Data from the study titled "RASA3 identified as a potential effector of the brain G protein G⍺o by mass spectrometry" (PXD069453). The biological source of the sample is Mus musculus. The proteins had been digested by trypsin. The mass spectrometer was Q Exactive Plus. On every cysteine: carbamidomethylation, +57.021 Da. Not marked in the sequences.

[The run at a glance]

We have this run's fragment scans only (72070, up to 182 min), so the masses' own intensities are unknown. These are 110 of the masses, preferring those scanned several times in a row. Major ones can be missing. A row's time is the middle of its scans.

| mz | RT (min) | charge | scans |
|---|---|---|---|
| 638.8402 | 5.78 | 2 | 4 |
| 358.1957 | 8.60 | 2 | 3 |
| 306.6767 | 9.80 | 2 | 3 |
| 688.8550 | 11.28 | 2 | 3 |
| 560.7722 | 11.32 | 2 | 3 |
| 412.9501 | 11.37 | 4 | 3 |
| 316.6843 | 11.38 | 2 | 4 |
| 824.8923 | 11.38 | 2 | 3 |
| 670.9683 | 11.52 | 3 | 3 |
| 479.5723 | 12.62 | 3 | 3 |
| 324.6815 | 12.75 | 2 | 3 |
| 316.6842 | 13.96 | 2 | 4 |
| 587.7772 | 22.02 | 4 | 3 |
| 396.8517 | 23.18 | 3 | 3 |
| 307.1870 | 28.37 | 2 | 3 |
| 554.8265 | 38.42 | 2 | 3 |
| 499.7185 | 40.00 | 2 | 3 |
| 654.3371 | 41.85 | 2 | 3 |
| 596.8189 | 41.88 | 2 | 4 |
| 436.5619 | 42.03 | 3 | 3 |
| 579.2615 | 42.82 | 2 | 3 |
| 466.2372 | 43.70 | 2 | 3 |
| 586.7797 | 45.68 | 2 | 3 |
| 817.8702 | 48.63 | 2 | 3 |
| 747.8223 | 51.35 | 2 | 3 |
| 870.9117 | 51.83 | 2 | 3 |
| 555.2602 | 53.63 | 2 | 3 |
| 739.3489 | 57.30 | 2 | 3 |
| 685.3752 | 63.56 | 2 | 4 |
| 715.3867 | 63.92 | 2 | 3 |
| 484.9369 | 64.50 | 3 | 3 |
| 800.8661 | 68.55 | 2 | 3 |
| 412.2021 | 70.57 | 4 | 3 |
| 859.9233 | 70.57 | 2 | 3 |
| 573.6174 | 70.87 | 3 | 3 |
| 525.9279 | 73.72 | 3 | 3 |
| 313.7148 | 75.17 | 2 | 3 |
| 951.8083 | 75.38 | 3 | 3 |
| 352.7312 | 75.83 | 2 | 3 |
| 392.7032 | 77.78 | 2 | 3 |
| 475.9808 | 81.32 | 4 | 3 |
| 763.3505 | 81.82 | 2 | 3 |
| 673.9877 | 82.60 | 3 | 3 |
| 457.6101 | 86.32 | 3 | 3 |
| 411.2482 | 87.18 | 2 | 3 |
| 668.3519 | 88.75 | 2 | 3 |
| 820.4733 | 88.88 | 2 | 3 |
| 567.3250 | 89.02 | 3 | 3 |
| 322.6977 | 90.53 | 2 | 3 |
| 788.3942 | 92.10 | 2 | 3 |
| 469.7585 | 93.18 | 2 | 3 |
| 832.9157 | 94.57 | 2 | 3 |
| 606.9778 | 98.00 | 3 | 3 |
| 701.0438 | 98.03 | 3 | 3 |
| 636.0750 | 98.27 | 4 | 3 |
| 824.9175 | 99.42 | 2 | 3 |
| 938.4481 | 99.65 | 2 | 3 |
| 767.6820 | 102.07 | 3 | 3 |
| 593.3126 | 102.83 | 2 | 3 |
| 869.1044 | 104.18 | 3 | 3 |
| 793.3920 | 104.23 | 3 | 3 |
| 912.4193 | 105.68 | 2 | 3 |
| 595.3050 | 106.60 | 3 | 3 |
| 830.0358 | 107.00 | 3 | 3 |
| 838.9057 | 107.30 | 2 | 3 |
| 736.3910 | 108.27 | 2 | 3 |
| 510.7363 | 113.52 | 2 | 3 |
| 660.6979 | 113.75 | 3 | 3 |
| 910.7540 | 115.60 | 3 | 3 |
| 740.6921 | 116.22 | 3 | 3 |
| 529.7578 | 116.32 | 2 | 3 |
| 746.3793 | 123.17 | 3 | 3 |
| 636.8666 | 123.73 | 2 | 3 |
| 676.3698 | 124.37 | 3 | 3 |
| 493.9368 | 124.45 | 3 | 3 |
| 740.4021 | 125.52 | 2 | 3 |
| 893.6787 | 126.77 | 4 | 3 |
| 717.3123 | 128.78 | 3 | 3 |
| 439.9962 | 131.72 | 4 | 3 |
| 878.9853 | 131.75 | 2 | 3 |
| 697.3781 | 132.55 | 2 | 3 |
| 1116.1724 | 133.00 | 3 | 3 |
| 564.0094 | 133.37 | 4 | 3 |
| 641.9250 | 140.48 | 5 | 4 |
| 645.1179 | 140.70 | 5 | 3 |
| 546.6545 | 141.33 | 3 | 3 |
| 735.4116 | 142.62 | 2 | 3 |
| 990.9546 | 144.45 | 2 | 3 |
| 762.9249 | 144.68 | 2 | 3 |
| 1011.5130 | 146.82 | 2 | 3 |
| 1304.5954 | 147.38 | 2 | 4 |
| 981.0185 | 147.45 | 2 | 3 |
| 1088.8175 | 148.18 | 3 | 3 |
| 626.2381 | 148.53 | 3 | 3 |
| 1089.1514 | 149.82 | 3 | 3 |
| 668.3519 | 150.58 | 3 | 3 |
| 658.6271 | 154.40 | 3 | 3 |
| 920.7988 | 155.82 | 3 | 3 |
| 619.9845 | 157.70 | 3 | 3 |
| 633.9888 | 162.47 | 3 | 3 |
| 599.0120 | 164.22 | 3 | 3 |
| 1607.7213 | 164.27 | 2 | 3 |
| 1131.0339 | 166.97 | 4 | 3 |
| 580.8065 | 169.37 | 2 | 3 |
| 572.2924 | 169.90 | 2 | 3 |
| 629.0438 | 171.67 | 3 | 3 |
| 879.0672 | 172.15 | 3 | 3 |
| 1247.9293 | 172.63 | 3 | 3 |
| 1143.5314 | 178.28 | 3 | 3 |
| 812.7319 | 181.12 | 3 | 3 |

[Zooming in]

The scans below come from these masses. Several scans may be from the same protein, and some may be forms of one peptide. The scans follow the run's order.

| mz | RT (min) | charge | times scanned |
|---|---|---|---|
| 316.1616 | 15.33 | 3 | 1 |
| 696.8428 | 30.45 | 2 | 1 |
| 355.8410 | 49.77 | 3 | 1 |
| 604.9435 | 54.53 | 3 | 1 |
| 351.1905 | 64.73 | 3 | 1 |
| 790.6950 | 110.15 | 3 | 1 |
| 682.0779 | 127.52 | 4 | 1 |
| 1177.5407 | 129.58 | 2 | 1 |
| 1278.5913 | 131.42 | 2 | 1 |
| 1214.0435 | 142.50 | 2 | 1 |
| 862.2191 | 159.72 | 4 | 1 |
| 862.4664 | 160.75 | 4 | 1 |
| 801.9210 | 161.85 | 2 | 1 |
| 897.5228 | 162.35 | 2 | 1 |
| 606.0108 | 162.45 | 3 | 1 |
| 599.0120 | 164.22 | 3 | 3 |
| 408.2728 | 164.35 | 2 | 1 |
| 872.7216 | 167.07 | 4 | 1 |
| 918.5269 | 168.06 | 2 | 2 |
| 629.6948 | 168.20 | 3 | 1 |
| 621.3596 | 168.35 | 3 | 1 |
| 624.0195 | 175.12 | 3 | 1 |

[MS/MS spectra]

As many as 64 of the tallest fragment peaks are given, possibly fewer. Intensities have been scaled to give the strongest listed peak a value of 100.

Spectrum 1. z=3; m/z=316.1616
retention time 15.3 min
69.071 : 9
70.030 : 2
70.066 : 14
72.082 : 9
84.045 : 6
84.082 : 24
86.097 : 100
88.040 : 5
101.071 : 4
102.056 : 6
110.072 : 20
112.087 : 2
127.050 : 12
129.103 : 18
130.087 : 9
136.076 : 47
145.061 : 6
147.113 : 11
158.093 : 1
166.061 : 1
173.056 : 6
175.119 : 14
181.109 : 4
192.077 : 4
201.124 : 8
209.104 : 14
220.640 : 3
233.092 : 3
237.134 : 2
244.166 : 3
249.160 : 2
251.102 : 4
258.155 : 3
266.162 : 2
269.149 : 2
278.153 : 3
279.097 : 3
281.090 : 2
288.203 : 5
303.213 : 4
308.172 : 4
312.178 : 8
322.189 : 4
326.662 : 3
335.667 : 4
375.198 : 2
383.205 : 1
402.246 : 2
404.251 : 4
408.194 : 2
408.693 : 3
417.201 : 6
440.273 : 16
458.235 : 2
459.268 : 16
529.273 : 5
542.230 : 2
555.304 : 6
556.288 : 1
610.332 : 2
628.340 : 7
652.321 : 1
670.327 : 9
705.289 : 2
Fragment matches: 147.11: y1 +K, 303.21: y2 +R, 440.27: y3 +H, 220.64: y3(2+), 555.30: y4 +D, 278.15: y4(2+), 670.33: y5 +D, 335.67: y5(2+), 417.20: y6(2+) +Y, 129.10: y1-18, 130.09: y1-17, 269.15: y4-18(2+), 652.32: y5-18, 326.66: y5-18(2+), 408.19: y6-18(2+), 249.16: a2, 251.10: int. YD-28, 279.10: int. YD, 84.08: immonium K-17, 86.10: immonium L/I, 88.04: immonium D, 110.07: immonium H, 112.09: immonium R-17, 136.08: immonium Y
Candidates, best first: {"IYDDHRK": "secure"}

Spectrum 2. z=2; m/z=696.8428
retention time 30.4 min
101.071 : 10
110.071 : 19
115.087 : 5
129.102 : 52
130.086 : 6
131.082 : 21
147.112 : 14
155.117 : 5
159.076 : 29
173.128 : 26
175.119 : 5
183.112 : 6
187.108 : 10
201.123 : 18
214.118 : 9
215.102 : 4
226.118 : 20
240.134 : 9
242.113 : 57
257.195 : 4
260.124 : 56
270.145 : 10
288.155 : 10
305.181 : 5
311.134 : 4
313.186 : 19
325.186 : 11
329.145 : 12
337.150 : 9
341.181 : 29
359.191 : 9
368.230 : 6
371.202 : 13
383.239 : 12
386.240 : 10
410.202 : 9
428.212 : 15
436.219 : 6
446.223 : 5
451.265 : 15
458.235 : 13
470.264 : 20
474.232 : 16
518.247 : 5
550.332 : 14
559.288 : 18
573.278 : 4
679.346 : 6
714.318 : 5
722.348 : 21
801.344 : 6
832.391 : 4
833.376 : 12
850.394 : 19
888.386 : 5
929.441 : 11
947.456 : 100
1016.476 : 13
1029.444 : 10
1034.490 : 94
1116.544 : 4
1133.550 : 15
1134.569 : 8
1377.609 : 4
Fragment matches: 147.11: y1 +K, 371.20: y3 +HS, 458.24: y4 +S, 559.29: y5 +T, 722.35: y6 +Y, 947.46: y8 +PQ, 474.23: y8(2+), 1034.49: y9 +S, 1133.55: y10 +V, 159.08: b2 +SA, 260.12: b3 +T, 359.19: b4 +V, 446.22: b5 +S, 129.10: y1-18, 130.09: y1-17, 832.39: y7-18, 833.38: y7-17, 929.44: y8-18, 1016.48: y9-18, 242.11: b3-18, 341.18: b4-18, 428.21: b5-18, 131.08: a2, 173.13: int. TV-28, 183.11: int. TV-18, 187.11: int. VS, 201.12: int. TV, 226.12: int. PQ, 270.15: int. TVS-18, 288.16: int. TVS, 714.32: int. PQYTSH, 101.07: immonium Q, 110.07: immonium H
Candidates, best first: {"SATVSPQYTSHSK": "secure"}

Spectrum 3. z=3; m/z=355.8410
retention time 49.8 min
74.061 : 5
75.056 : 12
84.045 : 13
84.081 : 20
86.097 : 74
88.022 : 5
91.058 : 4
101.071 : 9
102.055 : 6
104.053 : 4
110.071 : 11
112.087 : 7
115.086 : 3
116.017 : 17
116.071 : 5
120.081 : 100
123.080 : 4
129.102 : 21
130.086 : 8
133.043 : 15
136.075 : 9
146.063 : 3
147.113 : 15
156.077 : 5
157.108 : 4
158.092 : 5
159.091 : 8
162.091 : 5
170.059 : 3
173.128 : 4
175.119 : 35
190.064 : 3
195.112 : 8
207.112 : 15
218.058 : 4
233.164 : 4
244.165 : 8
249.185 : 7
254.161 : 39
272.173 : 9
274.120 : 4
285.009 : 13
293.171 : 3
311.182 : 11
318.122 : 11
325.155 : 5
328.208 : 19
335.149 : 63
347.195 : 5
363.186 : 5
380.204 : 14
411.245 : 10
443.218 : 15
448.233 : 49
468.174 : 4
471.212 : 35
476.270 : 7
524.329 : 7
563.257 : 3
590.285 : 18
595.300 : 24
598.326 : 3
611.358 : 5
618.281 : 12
Fragment matches: 175.12: y1 +R, 335.15: y2 +C, 448.23: y3 +L, 595.30: y4 +F, 254.16: b2 +RP, 311.18: b3 +G, 471.21: b4 +C, 618.28: b5 +F, 157.11: y1-18, 158.09: y1-17, 318.12: y2-17, 293.17: b3-18, 443.22: a4, 590.29: a5, 190.06: int. GC-28, 218.06: int. GC, 274.12: int. LC, 86.10: immonium L/I, 112.09: immonium R-17, 120.08: immonium F, 133.04: immonium C(cam)
Candidates, best first: {"RPGCFLCR": "secure"}

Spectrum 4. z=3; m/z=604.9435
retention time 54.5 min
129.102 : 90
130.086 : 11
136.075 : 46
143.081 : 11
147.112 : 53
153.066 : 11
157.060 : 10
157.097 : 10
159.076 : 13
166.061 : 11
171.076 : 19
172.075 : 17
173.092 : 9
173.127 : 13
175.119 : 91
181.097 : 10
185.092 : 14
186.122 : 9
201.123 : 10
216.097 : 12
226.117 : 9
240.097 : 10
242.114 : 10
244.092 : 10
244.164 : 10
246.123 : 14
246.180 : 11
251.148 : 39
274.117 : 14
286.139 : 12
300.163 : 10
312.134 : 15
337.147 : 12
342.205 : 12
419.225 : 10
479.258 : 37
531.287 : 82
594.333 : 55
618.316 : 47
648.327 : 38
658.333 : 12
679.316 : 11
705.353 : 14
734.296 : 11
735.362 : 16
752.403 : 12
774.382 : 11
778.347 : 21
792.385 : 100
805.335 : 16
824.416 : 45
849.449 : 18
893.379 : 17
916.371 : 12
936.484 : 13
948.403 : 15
Fragment matches: 175.12: y1 +R, 531.29: y5, 618.32: y6 +S, 778.35: y7 +C, 893.38: y8 +D, 251.15: b2 +IH, 479.26: b4 +ID, 705.35: b6 +PE, 792.39: b7 +S, 774.38: b7-18
Candidates, best first: {"IHIDPESQDCSPATSR": "secure"}

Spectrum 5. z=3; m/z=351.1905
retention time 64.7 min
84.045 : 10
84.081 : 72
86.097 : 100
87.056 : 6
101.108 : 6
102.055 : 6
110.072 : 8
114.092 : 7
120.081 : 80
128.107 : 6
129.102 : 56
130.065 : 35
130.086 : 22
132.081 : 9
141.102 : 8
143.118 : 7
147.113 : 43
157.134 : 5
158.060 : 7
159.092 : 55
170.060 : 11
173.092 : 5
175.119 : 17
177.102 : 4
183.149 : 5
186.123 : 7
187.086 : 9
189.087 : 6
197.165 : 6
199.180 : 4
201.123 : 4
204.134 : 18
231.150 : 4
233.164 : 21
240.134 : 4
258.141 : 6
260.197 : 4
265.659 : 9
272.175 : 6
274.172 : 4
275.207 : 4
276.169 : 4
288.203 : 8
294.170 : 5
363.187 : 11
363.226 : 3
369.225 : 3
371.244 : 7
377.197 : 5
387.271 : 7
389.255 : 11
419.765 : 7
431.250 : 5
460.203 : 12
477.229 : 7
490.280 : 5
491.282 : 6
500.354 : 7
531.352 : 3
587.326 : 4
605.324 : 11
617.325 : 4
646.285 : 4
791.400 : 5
Fragment matches: 147.11: y1 +K, 363.19: y3 +SE, 477.23: y4 +N, 276.17: b2 +KF, 389.26: b3 +I, 129.10: y1-18, 130.09: y1-17, 173.09: y3-18(2+), 460.20: y4-17, 646.29: y5-17, 371.24: b3-18, 186.12: b3-18(2+), 101.11: a1, 84.05: immonium E-18, 84.08: immonium K-17, 86.10: immonium L/I, 87.06: immonium N, 102.06: immonium E, 120.08: immonium F, 159.09: immonium W
Candidates, best first: {"KFIWNSEK": "favoured"}

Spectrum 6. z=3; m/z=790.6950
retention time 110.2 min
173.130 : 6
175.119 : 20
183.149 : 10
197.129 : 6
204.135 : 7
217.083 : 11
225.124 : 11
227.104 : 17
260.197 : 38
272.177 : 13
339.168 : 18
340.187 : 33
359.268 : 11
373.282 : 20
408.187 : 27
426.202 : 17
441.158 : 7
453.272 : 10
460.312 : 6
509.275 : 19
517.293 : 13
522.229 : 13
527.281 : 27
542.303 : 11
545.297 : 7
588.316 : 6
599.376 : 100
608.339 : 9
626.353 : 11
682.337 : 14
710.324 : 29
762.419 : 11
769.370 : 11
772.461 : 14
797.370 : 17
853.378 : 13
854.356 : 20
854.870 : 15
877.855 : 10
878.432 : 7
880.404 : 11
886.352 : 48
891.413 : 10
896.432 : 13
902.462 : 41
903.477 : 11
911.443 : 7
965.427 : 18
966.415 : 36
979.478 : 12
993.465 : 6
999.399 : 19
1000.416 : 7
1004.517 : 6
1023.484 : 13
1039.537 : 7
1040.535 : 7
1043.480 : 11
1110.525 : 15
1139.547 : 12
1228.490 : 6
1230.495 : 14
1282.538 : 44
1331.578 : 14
Fragment matches: 260.20: y2 +IK, 373.28: y3 +L, 599.38: y5 +PE, 902.46: y8 +GMD, 1039.54: y9 +H, 225.12: b2 +[-17.0265]-QL, 339.17: b3 +N, 426.20: b4 +S, 710.32: b6 +FH, 797.37: b7 +S, 896.43: b8 +V, 1043.48: b9 +M[+15.9949], 522.23: b9(2+), 886.35: b15(2+), 999.40: b17(2+) +PE, 408.19: b4-18, 878.43: b8-18, 877.86: b15-17(2+), 197.13: a2, 769.37: a7, 227.10: int. PE, 340.19: int. PEL, 441.16: int. HGMD, 453.27: int. PELI, 1040.54: y9 isotope
Candidates, best first: {"[-17.0265]-QLNSFHSVM[+15.9949]CQHGMDPELIK": "secure"}

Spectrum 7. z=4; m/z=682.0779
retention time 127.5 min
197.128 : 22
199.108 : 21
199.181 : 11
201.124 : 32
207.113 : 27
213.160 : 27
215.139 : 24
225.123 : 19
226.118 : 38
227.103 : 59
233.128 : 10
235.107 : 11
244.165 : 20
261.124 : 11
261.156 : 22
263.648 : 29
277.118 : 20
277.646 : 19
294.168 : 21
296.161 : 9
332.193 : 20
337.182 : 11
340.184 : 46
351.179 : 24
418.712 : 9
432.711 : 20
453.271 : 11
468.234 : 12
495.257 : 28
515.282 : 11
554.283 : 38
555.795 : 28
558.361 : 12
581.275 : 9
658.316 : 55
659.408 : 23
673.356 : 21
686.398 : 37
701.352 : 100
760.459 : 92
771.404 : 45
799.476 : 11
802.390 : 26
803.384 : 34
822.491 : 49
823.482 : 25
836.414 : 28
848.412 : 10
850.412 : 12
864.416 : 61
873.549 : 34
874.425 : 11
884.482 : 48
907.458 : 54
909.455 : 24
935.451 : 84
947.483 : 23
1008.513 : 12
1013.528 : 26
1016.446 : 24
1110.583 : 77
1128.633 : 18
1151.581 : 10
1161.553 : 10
Fragment matches: 244.17: y4(2+), 558.36: y5 +A, 659.41: y6 +T, 760.46: y7 +T, 515.28: b4, 1016.45: b9
Candidates, best first: {"[+42.0106]-KKTDDDAEAICSMCNALTTAQIVK": "outside chance", "K[+42.0106]KTDDDAEAICSMCNALTTAQIVK": "outside chance"}
Too few site-determining ions to place the modification firmly.

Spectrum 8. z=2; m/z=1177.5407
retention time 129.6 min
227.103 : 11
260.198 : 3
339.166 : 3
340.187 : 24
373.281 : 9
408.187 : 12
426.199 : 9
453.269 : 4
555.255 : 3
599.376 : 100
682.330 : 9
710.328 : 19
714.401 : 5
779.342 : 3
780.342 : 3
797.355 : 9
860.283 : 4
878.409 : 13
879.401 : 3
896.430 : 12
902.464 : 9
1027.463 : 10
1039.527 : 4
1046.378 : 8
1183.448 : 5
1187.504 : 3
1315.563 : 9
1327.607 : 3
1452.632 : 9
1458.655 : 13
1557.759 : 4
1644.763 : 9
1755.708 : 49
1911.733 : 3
Compared with scan 6, this peptide measures about 16.00 Da lighter. Recurring here: scan 6's b6, b7, b8, y2, y3, y5, y8 and y9. Moved by the same mass: scan 6's b9 to 1027.46.
Fragment matches: 260.20: y2 +IK, 373.28: y3 +L, 599.38: y5 +PE, 714.40: y6 +D, 902.46: y8 +GM, 1039.53: y9 +H, 1327.61: y11 +CQ, 1458.66: y12 +M, 1644.76: y14 +SV, 339.17: b3 +[-17.0265]-QLN, 426.20: b4 +S, 710.33: b6 +FH, 797.36: b7 +S, 896.43: b8 +V, 1027.46: b9 +M, 1187.50: b10 +C, 1315.56: b11 +Q, 1452.63: b12 +H, 1755.71: b15 +GMD, 408.19: b4-18, 555.26: b5-18, 779.34: b7-18, 780.34: b7-17, 878.41: b8-18, 879.40: b8-17, 682.33: a6, 227.10: int. PE, 340.19: int. PEL, 453.27: int. PELI
Candidates, best first: {"[-17.0265]-QLNSFHSVMCQHGMDPELIK": "secure"}

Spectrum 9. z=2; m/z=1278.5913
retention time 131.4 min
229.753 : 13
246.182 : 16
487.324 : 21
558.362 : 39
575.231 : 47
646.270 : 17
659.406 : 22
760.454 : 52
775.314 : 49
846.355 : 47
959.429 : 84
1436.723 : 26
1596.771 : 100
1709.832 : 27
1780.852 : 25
Fragment matches: 246.18: y2 +VK, 487.32: y4 +QI, 558.36: y5 +A, 659.41: y6 +T, 760.45: y7 +T, 1436.72: y13, 1596.77: y14 +C, 1709.83: y15 +I, 1780.85: y16 +A, 575.23: b5, 646.27: b6 +A, 775.31: b7 +E, 846.36: b8 +A, 959.43: b9 +I
Candidates, best first: {"KTDDDAEAICSMCNALTTAQIVK isolated at M+1": "secure"}

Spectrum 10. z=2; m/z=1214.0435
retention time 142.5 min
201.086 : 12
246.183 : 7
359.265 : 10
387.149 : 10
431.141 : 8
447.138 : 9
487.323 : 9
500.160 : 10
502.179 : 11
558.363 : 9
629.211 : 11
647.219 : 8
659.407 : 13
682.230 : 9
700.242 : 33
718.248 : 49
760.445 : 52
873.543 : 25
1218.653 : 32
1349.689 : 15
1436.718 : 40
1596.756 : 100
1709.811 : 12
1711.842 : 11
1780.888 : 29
Fragment matches: 246.18: y2 +VK, 359.27: y3 +I, 487.32: y4 +Q, 558.36: y5 +A, 659.41: y6 +T, 760.45: y7 +T, 873.54: y8 +L, 1218.65: y11 +CNA, 1349.69: y12 +M, 1436.72: y13 +S, 1596.76: y14 +C, 1709.81: y15 +I, 1780.89: y16 +A, 447.14: b4, 647.22: b6 +AE, 718.25: b7 +A, 500.16: b5-18, 629.21: b6-18, 700.24: b7-18, 201.09: int. AE, 387.15: int. DAEA, 431.14: int. DDAE
Candidates, best first: {"TDDDAEAICSMCNALTTAQIVK": "secure"}

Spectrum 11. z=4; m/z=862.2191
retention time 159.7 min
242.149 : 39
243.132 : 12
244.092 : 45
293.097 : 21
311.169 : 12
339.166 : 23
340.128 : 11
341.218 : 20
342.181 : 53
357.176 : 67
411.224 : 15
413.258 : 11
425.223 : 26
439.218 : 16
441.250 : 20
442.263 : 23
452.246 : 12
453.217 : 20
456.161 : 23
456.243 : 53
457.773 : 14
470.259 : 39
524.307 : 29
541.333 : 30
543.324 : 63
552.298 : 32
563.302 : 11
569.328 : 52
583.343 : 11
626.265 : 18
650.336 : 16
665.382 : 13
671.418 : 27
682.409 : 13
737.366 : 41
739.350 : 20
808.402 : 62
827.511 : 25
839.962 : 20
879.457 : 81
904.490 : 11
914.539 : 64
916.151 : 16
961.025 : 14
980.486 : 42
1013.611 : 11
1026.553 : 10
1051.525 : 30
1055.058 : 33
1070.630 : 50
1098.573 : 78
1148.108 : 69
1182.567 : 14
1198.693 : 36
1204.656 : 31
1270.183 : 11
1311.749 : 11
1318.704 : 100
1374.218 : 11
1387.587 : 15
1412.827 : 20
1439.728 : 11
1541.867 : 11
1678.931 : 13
Fragment matches: 543.32: y5, 671.42: y6 +K, 827.51: y8 +GV, 914.54: y9 +S, 457.77: y9(2+), 1013.61: y10 +V, 1070.63: y11 +G, 1198.69: y12 +Q, 1311.75: y13 +I, 1412.83: y14 +T, 1541.87: y15 +E, 1678.93: y16 +H, 839.96: y16(2+), 904.49: y17(2+) +E, 961.03: y18(2+) +L, 1026.55: y19(2+) +M, 1055.06: y20(2+) +G, 1098.57: y21(2+) +S, 1148.11: y22(2+) +V, 1204.66: y23(2+) +I, 1270.18: y24(2+) +M, 1318.70: y25(2+) +P, 879.46: y25(3+), 456.24: b4, 569.33: b5 +I, 682.41: b6 +L, 1374.22: y26-17(2+), 439.22: b4-17, 552.30: b5-17, 665.38: b6-17, 541.33: a5, 242.15: int. LQ, 243.13: int. LE, 244.09: int. EN, 339.17: int. LEN-18, 341.22: int. NIL, 357.18: int. LEN, 441.25: int. PMIV, 470.26: int. LENI
Candidates, best first: {"VLENILQPMIVSGMLEHETIQGVSGVKPTGLR": "secure"}

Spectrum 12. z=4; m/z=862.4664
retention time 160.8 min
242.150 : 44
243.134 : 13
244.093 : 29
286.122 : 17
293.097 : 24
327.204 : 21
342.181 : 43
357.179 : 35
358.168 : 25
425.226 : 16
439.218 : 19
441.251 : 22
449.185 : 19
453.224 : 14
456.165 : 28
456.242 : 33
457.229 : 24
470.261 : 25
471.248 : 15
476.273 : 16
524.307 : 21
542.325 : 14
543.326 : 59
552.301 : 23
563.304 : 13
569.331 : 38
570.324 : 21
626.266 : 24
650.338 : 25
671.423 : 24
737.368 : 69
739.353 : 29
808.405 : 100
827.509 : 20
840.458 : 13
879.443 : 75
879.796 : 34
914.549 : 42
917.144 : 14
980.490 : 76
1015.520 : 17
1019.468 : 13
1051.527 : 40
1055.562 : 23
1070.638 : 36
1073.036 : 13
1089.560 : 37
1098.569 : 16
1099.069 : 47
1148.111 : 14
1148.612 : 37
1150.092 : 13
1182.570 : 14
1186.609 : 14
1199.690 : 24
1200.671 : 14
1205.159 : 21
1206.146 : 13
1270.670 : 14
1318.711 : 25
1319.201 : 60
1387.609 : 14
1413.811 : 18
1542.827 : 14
Relative to scan 11, this peptide measures about 0.99 Da heavier. Recurring here: scan 11's b4, b5, y5, y6, y8, y9 and y11. Shifted by that mass, divided by the ion's charge: that scan's y12 to 1199.69, y14 to 1413.81, y15 to 1542.83, y16(2+) to 840.46, y20(2+) to 1055.56.
Fragment matches: 543.33: y5, 671.42: y6 +K, 827.51: y8 +GV, 914.55: y9 +S, 1070.64: y11 +GV, 1199.69: y12 +Q[+0.9840], 1413.81: y14 +TI, 1542.83: y15 +E, 840.46: y16(2+) +H, 1055.56: y20(2+), 1099.07: y21(2+) +S, 1148.61: y22(2+) +V, 1205.16: y23(2+) +I, 1270.67: y24(2+) +M, 1319.20: y25(2+) +P, 879.80: y25(3+), 456.24: b4, 569.33: b5 +I, 327.20: y6-18(2+), 439.22: b4-17, 552.30: b5-17, 357.18: int. LEN, 470.26: int. LENI
Candidates, best first: {"VLENILQPMIVSGMLEHETIQ[+0.9840]GVSGVKPTGLR": "secure"}

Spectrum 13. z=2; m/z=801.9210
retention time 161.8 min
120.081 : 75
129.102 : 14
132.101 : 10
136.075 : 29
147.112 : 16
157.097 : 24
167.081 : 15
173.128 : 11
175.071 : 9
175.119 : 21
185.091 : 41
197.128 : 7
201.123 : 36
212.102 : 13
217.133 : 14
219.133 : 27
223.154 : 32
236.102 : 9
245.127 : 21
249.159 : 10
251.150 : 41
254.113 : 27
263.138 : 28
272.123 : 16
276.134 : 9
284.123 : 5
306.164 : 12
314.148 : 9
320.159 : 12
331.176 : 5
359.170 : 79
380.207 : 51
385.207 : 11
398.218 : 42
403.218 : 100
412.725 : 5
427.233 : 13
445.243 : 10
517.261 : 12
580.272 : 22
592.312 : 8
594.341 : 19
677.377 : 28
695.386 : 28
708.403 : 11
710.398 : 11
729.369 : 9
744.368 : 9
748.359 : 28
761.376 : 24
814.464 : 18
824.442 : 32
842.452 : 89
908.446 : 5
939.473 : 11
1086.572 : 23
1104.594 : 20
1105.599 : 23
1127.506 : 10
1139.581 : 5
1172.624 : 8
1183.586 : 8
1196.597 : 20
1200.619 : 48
Fragment matches: 132.10: y1 +L, 219.13: y2 +S, 306.16: y3 +S, 403.22: y4 +P, 517.26: y5 +N, 761.38: y7 +PF, 908.45: y8 +F, 251.15: b2 +HI, 398.22: b3 +F, 594.34: b5 +PV, 695.39: b6 +T, 842.45: b7 +F, 1086.57: b9 +PF, 1200.62: b10 +N, 201.12: y2-18, 385.21: y4-18, 380.21: b3-18, 677.38: b6-18, 824.44: b7-18, 412.73: b7-18(2+), 1183.59: b10-17, 223.15: a2, 814.46: a7, 1172.62: a10, 157.10: int. PS-28, 167.08: int. PS-18, 175.07: int. SS, 185.09: int. PS, 197.13: int. PV, 212.10: int. NP, 217.13: int. FP-28, 245.13: int. FP, 254.11: int. PSS-18, 272.12: int. PSS, 359.17: int. PFN, 445.24: int. FPVT, 120.08: immonium F
Candidates, best first: {"HIFPVTFPFNPSSL": "secure"}

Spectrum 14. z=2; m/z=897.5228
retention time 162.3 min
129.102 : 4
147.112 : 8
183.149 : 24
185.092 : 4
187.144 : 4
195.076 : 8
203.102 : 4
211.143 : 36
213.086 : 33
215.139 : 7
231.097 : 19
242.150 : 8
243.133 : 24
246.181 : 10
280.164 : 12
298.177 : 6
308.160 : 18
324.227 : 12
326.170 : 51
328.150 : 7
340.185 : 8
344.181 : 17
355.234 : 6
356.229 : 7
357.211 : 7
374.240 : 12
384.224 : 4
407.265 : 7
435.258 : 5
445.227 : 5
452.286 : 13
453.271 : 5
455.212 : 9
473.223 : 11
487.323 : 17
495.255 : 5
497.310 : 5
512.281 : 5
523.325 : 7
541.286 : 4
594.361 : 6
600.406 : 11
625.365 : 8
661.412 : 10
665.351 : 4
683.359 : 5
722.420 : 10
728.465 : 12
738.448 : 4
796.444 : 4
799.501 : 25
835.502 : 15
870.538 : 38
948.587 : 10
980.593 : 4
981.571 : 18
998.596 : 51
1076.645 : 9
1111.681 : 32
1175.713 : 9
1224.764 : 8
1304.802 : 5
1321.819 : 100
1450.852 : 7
Fragment matches: 147.11: y1 +K, 246.18: y2 +V, 374.24: y3 +Q, 487.32: y4 +L, 600.41: y5 +L, 728.47: y6 +Q, 799.50: y7 +A, 870.54: y8 +A, 998.60: y9 +Q, 1111.68: y10 +I, 1224.76: y11 +L, 1321.82: y12 +P, 661.41: y12(2+), 1450.85: y13 +E, 231.10: b2 +ET, 344.18: b3 +L, 473.22: b4 +E, 683.36: b6 +PL, 796.44: b7 +I, 129.10: y1-18, 356.23: y3-18, 357.21: y3-17, 981.57: y9-17, 1304.80: y12-17, 213.09: b2-18, 326.17: b3-18, 455.21: b4-18, 665.35: b6-18, 203.10: a2, 445.23: a4, 183.15: int. PL-28, 187.14: int. TL-28, 211.14: int. PL, 215.14: int. TL, 242.15: int. IQ, 243.13: int. LE, 324.23: int. PLI, 340.19: int. LEP, 355.23: int. LIQ, 384.22: int. IQAA, 452.29: int. PLIQ, 453.27: int. LEPL, 523.33: int. PLIQA, 594.36: int. PLIQAA
Candidates, best first: {"ETLEPLIQAAQLLQVK": "secure"}

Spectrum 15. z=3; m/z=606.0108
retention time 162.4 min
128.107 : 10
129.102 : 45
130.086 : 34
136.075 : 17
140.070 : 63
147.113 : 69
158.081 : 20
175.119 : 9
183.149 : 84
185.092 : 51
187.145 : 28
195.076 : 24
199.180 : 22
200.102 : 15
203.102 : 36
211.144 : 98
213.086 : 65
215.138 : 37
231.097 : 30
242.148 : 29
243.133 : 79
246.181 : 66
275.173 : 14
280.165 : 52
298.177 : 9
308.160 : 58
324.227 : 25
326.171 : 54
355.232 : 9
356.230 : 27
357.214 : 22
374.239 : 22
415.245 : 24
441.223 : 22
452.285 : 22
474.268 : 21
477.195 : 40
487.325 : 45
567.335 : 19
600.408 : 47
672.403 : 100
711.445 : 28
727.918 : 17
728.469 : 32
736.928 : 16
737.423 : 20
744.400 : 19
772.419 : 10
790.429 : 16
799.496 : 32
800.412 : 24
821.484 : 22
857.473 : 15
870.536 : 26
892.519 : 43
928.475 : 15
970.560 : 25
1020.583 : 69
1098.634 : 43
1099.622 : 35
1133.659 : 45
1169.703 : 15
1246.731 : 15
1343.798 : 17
Fragment matches: none
Candidates, best first: none found

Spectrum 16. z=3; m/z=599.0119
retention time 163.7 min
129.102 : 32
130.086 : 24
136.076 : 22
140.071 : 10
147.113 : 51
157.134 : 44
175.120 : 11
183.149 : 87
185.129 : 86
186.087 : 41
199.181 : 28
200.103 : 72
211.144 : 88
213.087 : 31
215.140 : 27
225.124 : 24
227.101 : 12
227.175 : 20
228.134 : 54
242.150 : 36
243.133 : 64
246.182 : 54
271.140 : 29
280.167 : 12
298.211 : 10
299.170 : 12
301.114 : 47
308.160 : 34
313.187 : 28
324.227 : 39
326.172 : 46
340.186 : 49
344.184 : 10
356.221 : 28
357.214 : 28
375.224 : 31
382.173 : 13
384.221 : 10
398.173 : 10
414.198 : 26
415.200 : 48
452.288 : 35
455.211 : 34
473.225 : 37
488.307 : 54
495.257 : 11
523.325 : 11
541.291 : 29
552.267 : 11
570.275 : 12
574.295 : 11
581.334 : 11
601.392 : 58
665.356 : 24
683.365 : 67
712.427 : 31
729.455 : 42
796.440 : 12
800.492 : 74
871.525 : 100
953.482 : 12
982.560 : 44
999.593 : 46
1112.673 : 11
Compared with scan 14, the neutral mass is about 0.98 Da heavier. The peaks in common include scan 14's b3, b4, b6, b7, y1 and y2. Shifted by that mass: that scan's y3 to 375.22, y4 to 488.31, y5 to 601.39, y6 to 729.46, y7 to 800.49.
Fragment matches: 147.11: y1 +K, 246.18: y2 +V, 375.22: y3 +Q[+0.9840], 488.31: y4 +L, 601.39: y5 +L, 729.46: y6 +Q, 800.49: y7 +A, 871.53: y8 +A, 999.59: y9 +Q, 1112.67: y10 +I, 344.18: b3 +ETL, 473.23: b4 +E, 570.28: b5 +P, 683.37: b6 +L, 796.44: b7 +I, 129.10: y1-18, 130.09: y1-17, 357.21: y3-18, 712.43: y6-17, 982.56: y9-17, 213.09: b2-18, 326.17: b3-18, 455.21: b4-18, 552.27: b5-18, 665.36: b6-18, 183.15: int. PL-28, 199.18: int. LI-28, 200.10: int. QA, 211.14: int. PL, 215.14: int. TL, 225.12: int. LE-18, 227.10: int. EP, 227.18: int. LI, 242.15: int. IQ, 243.13: int. LE, 271.14: int. QAA, 313.19: int. IQA, 324.23: int. PLI, 340.19: int. LEP, 356.22: int. LLQ[+0.9840], 452.29: int. PLIQ, 523.33: int. PLIQA
Candidates, best first: {"ETLEPLIQAAQLLQ[+0.9840]VK": "secure"}

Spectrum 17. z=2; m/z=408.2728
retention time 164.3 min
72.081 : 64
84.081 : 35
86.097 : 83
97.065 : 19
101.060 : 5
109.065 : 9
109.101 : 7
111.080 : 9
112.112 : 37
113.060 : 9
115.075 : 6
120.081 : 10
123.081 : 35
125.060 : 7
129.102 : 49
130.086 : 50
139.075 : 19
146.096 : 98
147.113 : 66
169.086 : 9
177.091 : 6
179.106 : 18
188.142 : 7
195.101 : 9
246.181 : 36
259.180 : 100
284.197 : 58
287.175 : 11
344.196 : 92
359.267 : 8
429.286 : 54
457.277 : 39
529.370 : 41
Fragment matches: 147.11: y1 +K, 246.18: y2 +V, 359.27: y3 +L, 529.37: y5 +GL, 287.18: b2 +[+26.0157]-LF, 344.20: b3 +G, 457.28: b4 +L, 129.10: y1-18, 130.09: y1-17, 112.11: a1, 259.18: a2, 429.29: a4, 284.20: int. GLL, 72.08: immonium V, 84.08: immonium K-17, 86.10: immonium L/I, 120.08: immonium F
Candidates, best first: {"[+26.0157]-LFGLLVK": "probable"}

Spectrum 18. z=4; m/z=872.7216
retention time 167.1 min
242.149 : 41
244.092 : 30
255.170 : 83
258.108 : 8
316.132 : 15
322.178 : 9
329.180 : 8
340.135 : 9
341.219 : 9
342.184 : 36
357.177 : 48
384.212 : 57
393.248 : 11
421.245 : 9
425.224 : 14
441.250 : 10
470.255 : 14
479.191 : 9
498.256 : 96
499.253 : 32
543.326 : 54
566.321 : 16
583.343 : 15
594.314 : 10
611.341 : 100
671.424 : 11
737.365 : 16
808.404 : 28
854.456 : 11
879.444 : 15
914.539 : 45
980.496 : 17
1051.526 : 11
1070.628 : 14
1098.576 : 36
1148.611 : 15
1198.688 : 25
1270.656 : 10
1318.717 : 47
Fragment matches: 543.33: y5, 671.42: y6 +K, 914.54: y9 +SGV, 1070.63: y11 +GV, 1198.69: y12 +Q, 1098.58: y21(2+), 255.17: b2 +[+42.0106]-VL, 384.21: b3 +E, 498.26: b4 +N, 611.34: b5 +I, 594.31: b5-17, 583.34: a5, 242.15: int. LQ, 244.09: int. EN, 341.22: int. NIL, 342.18: int. PMI, 357.18: int. LEN, 441.25: int. PMIV
Candidates, best first: {"[+42.0106]-VLENILQPMIVSGMLEHETIQGVSGVKPTGLR": "uncertain"}

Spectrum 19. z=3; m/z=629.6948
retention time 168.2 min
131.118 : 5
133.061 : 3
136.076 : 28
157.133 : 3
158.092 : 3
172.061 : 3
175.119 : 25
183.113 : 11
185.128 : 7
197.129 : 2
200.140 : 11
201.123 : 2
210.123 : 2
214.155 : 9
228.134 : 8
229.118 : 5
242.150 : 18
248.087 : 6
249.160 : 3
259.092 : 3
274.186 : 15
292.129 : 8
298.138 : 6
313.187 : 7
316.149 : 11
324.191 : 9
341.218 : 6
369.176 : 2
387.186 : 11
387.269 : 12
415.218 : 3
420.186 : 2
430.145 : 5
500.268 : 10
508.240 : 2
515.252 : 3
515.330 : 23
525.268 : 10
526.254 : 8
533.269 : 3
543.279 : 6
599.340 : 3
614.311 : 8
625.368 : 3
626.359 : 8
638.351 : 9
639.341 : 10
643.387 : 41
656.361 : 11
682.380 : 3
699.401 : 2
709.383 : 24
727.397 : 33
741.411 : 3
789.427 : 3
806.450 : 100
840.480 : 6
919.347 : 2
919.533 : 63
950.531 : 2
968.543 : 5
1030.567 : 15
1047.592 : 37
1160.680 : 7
Fragment matches: 175.12: y1 +R, 274.19: y2 +V, 387.27: y3 +L, 515.33: y4 +Q, 643.39: y5 +Q, 806.45: y6 +Y, 919.53: y7 +I, 1047.59: y8 +Q, 1160.68: y9 +I, 228.13: b2 +QV, 341.22: b3 +L, 543.28: b5 +SD, 656.36: b6 +L, 727.40: b7 +A, 840.48: b8 +I, 968.54: b9 +Q, 158.09: y1-17, 626.36: y5-17, 789.43: y6-17, 1030.57: y8-17, 210.12: b2-18, 324.19: b3-17, 525.27: b5-18, 526.25: b5-17, 638.35: b6-18, 709.38: b7-18, 950.53: b9-18, 200.14: a2, 699.40: a7, 157.13: int. LA-28, 183.11: int. LS-18, 185.13: int. LA, 201.12: int. LS, 214.16: int. IQ-28, 229.12: int. DL, 242.15: int. IQ, 292.13: int. YQ, 298.14: int. LSD-18, 313.19: int. AIQ, 316.15: int. LSD, 387.19: int. SDLA, 415.22: int. VLSD, 420.19: int. YQQ, 533.27: int. QIYQ, 136.08: immonium Y
Candidates, best first: {"QVLSDLAIQIYQQLVR": "secure"}

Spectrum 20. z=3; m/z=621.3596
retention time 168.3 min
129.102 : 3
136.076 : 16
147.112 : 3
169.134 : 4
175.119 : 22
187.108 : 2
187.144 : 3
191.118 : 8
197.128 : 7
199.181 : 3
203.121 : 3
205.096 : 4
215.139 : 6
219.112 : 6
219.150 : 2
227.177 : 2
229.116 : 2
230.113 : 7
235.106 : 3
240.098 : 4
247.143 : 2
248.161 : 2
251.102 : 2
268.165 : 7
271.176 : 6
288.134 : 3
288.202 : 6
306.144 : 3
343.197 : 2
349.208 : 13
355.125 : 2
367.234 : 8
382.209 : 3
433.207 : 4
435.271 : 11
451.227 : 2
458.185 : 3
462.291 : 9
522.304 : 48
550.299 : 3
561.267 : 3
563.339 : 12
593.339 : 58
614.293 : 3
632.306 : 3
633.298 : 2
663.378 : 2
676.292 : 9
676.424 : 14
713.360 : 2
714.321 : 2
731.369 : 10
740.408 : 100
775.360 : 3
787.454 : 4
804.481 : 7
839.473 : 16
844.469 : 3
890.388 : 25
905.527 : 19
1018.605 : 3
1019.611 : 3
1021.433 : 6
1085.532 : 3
Fragment matches: 147.11: y1 +K, 248.16: y2 +T, 349.21: y3 +T, 462.29: y4 +I, 563.34: y5 +T, 676.42: y6 +L, 804.48: y7 +Q, 905.53: y8 +T, 1018.61: y9 +I, 251.10: b2 +YS, 561.27: b5 +NPV, 632.31: b6 +A, 731.37: b7 +V, 129.10: y1-18, 787.45: y7-17, 614.29: b6-18, 713.36: b7-18, 268.17: int. PVA, 343.20: int. ITQ, 367.23: int. PVAV, 382.21: int. NPVA, 136.08: immonium Y, 1019.61: y9 isotope
Candidates, best first: {"YSNPVAVIITQLTITTK": "secure"}

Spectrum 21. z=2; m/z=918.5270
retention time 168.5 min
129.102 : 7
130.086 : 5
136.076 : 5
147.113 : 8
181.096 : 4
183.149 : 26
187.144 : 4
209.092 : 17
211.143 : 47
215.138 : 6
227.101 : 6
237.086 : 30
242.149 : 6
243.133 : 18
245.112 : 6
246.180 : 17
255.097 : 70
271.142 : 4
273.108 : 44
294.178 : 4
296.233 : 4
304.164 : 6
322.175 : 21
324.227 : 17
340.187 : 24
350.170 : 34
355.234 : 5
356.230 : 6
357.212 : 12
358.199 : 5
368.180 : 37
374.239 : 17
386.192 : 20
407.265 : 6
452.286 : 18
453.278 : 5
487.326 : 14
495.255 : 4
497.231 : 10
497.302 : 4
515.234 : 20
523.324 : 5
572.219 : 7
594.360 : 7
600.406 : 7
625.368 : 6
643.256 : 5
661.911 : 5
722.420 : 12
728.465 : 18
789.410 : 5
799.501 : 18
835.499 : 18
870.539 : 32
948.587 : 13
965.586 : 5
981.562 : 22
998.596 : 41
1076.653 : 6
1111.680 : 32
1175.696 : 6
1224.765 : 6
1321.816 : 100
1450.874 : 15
Against scan 14, the neutral mass is about 42.01 Da heavier. Shared peaks include that scan's y5, y6, y7, y8, y9, y10, y11 and y12. Moved by the same mass: scan 14's b2 to 273.11, b3 to 386.19, b4 to 515.23.
Fragment matches: 147.11: y1 +K, 246.18: y2 +V, 374.24: y3 +Q, 487.33: y4 +L, 600.41: y5 +L, 728.47: y6 +Q, 799.50: y7 +A, 870.54: y8 +A, 998.60: y9 +Q, 1111.68: y10 +I, 1224.77: y11 +L, 1321.82: y12 +P, 273.11: b2 +[+42.0106]-ET, 386.19: b3 +L, 515.23: b4 +E, 129.10: y1-18, 130.09: y1-17, 356.23: y3-18, 357.21: y3-17, 981.56: y9-17, 255.10: b2-18, 368.18: b3-18, 245.11: a2, 358.20: a3, 183.15: int. PL-28, 187.14: int. TL-28, 209.09: int. EP-18, 211.14: int. PL, 215.14: int. TL, 227.10: int. EP, 242.15: int. IQ, 243.13: int. LE, 271.14: int. QAA, 322.18: int. LEP-18, 324.23: int. PLI, 340.19: int. LEP, 355.23: int. LIQ, 452.29: int. PLIQ, 523.32: int. PLIQA, 594.36: int. PLIQAA
Candidates, best first: {"[+42.0106]-ETLEPLIQAAQLLQVK": "probable"}

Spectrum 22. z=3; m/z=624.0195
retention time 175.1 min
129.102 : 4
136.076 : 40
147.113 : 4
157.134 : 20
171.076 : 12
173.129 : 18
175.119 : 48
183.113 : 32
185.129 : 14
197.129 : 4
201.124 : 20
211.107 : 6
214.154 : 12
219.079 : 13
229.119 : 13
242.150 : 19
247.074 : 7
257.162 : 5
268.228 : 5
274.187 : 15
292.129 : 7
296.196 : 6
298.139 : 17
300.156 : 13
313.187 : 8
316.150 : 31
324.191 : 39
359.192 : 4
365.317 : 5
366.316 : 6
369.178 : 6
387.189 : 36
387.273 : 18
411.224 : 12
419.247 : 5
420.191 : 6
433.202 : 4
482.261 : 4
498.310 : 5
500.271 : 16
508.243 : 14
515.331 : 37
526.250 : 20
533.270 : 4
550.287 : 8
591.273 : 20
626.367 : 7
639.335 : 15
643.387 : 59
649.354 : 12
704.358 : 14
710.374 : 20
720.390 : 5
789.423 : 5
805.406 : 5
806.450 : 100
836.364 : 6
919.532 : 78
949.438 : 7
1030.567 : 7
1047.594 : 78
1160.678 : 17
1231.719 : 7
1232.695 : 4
Relative to scan 19, the neutral mass is about 17.03 Da lighter. Shared peaks include that scan's y2, y3, y4, y5, y6, y7, y8 and y9. Shifted by that mass: that scan's b2 to 211.11, b3 to 324.19, b5 to 526.25, b6 to 639.34, b7 to 710.37.
Fragment matches: 175.12: y1 +R, 274.19: y2 +V, 387.27: y3 +L, 515.33: y4 +Q, 643.39: y5 +Q, 806.45: y6 +Y, 919.53: y7 +I, 1047.59: y8 +Q, 1160.68: y9 +I, 1231.72: y10 +A, 211.11: b2 +[-17.0265]-QV, 324.19: b3 +L, 411.22: b4 +S, 526.25: b5 +D, 639.34: b6 +L, 710.37: b7 +A, 257.16: y2-17, 498.31: y4-17, 626.37: y5-17, 789.42: y6-17, 1030.57: y8-17, 508.24: b5-18, 183.11: a2, 296.20: a3, 157.13: int. LA-28, 173.13: int. LS-28, 185.13: int. LA, 201.12: int. LS, 214.15: int. IQ-28, 229.12: int. DL, 242.15: int. IQ, 292.13: int. YQ, 298.14: int. LSD-18, 300.16: int. DLA, 313.19: int. AIQ, 316.15: int. LSD, 387.19: int. SDLA, 533.27: int. QIYQ, 136.08: immonium Y
Candidates, best first: {"[-17.0265]-QVLSDLAIQIYQQLVR": "secure"}

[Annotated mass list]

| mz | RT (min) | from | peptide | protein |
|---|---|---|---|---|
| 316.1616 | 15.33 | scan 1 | IYDDHRK | Tenm2 (or a close relative) |
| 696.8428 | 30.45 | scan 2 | SATVSPQYTSHSK | Sorbs1 |
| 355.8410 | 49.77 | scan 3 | RPGCFLCR | Prxl2a |
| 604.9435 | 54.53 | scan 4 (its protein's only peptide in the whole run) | IHIDPESQDCSPATSR | Pdlim4 (rests on one peptide) |
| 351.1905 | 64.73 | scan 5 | KFIWNSEK (uncertain) | - |
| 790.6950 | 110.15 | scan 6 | [-17.0265]-QLNSFHSVM[+15.9949]CQHGMDPELIK | Myo5a |
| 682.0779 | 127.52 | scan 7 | [+42.0106]-KKTDDDAEAICSMCNALTTAQIVK (only a guess) | Myo5a, if the peptide is right |
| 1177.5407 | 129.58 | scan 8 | [-17.0265]-QLNSFHSVMCQHGMDPELIK | Myo5a |
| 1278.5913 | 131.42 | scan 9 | KTDDDAEAICSMCNALTTAQIVK isolated at M+1 | Myo5a |
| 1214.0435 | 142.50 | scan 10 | TDDDAEAICSMCNALTTAQIVK | Myo5a |
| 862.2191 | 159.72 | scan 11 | VLENILQPMIVSGMLEHETIQGVSGVKPTGLR | Myo5a |
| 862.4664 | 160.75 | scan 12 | VLENILQPMIVSGMLEHETIQ[+0.9840]GVSGVKPTGLR | Myo5a |
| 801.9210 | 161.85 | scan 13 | HIFPVTFPFNPSSL | Myo5a |
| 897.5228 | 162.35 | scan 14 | ETLEPLIQAAQLLQVK | Myo5a |
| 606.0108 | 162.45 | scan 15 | unlabelled | - |
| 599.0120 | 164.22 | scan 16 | ETLEPLIQAAQLLQ[+0.9840]VK | Myo5a |
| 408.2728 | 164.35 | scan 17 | [+26.0157]-LFGLLVK | Nsf (or a close relative) |
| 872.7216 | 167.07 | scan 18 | [+42.0106]-VLENILQPMIVSGMLEHETIQGVSGVKPTGLR (only a guess) | Myo5a, if the peptide is right |
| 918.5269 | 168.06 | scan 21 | [+42.0106]-ETLEPLIQAAQLLQVK | Myo5a |
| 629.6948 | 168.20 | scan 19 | QVLSDLAIQIYQQLVR | Myo5a |
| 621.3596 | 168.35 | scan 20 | YSNPVAVIITQLTITTK | Kctd6 |
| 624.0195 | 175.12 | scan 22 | [-17.0265]-QVLSDLAIQIYQQLVR | Myo5a |

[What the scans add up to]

- Scans 6, 8, 9, 10, 11, 12, 13, 14, 16, 19, 21 and 22: 7 peptides of Unconventional myosin-Va (Myo5a, Q99104). These scans cover residues 1598-1645, 1665-1684, 1740-1755, 1757-1779 and 1821-1834 of its 1853 residues. Scans 7 and 18 may belong here too.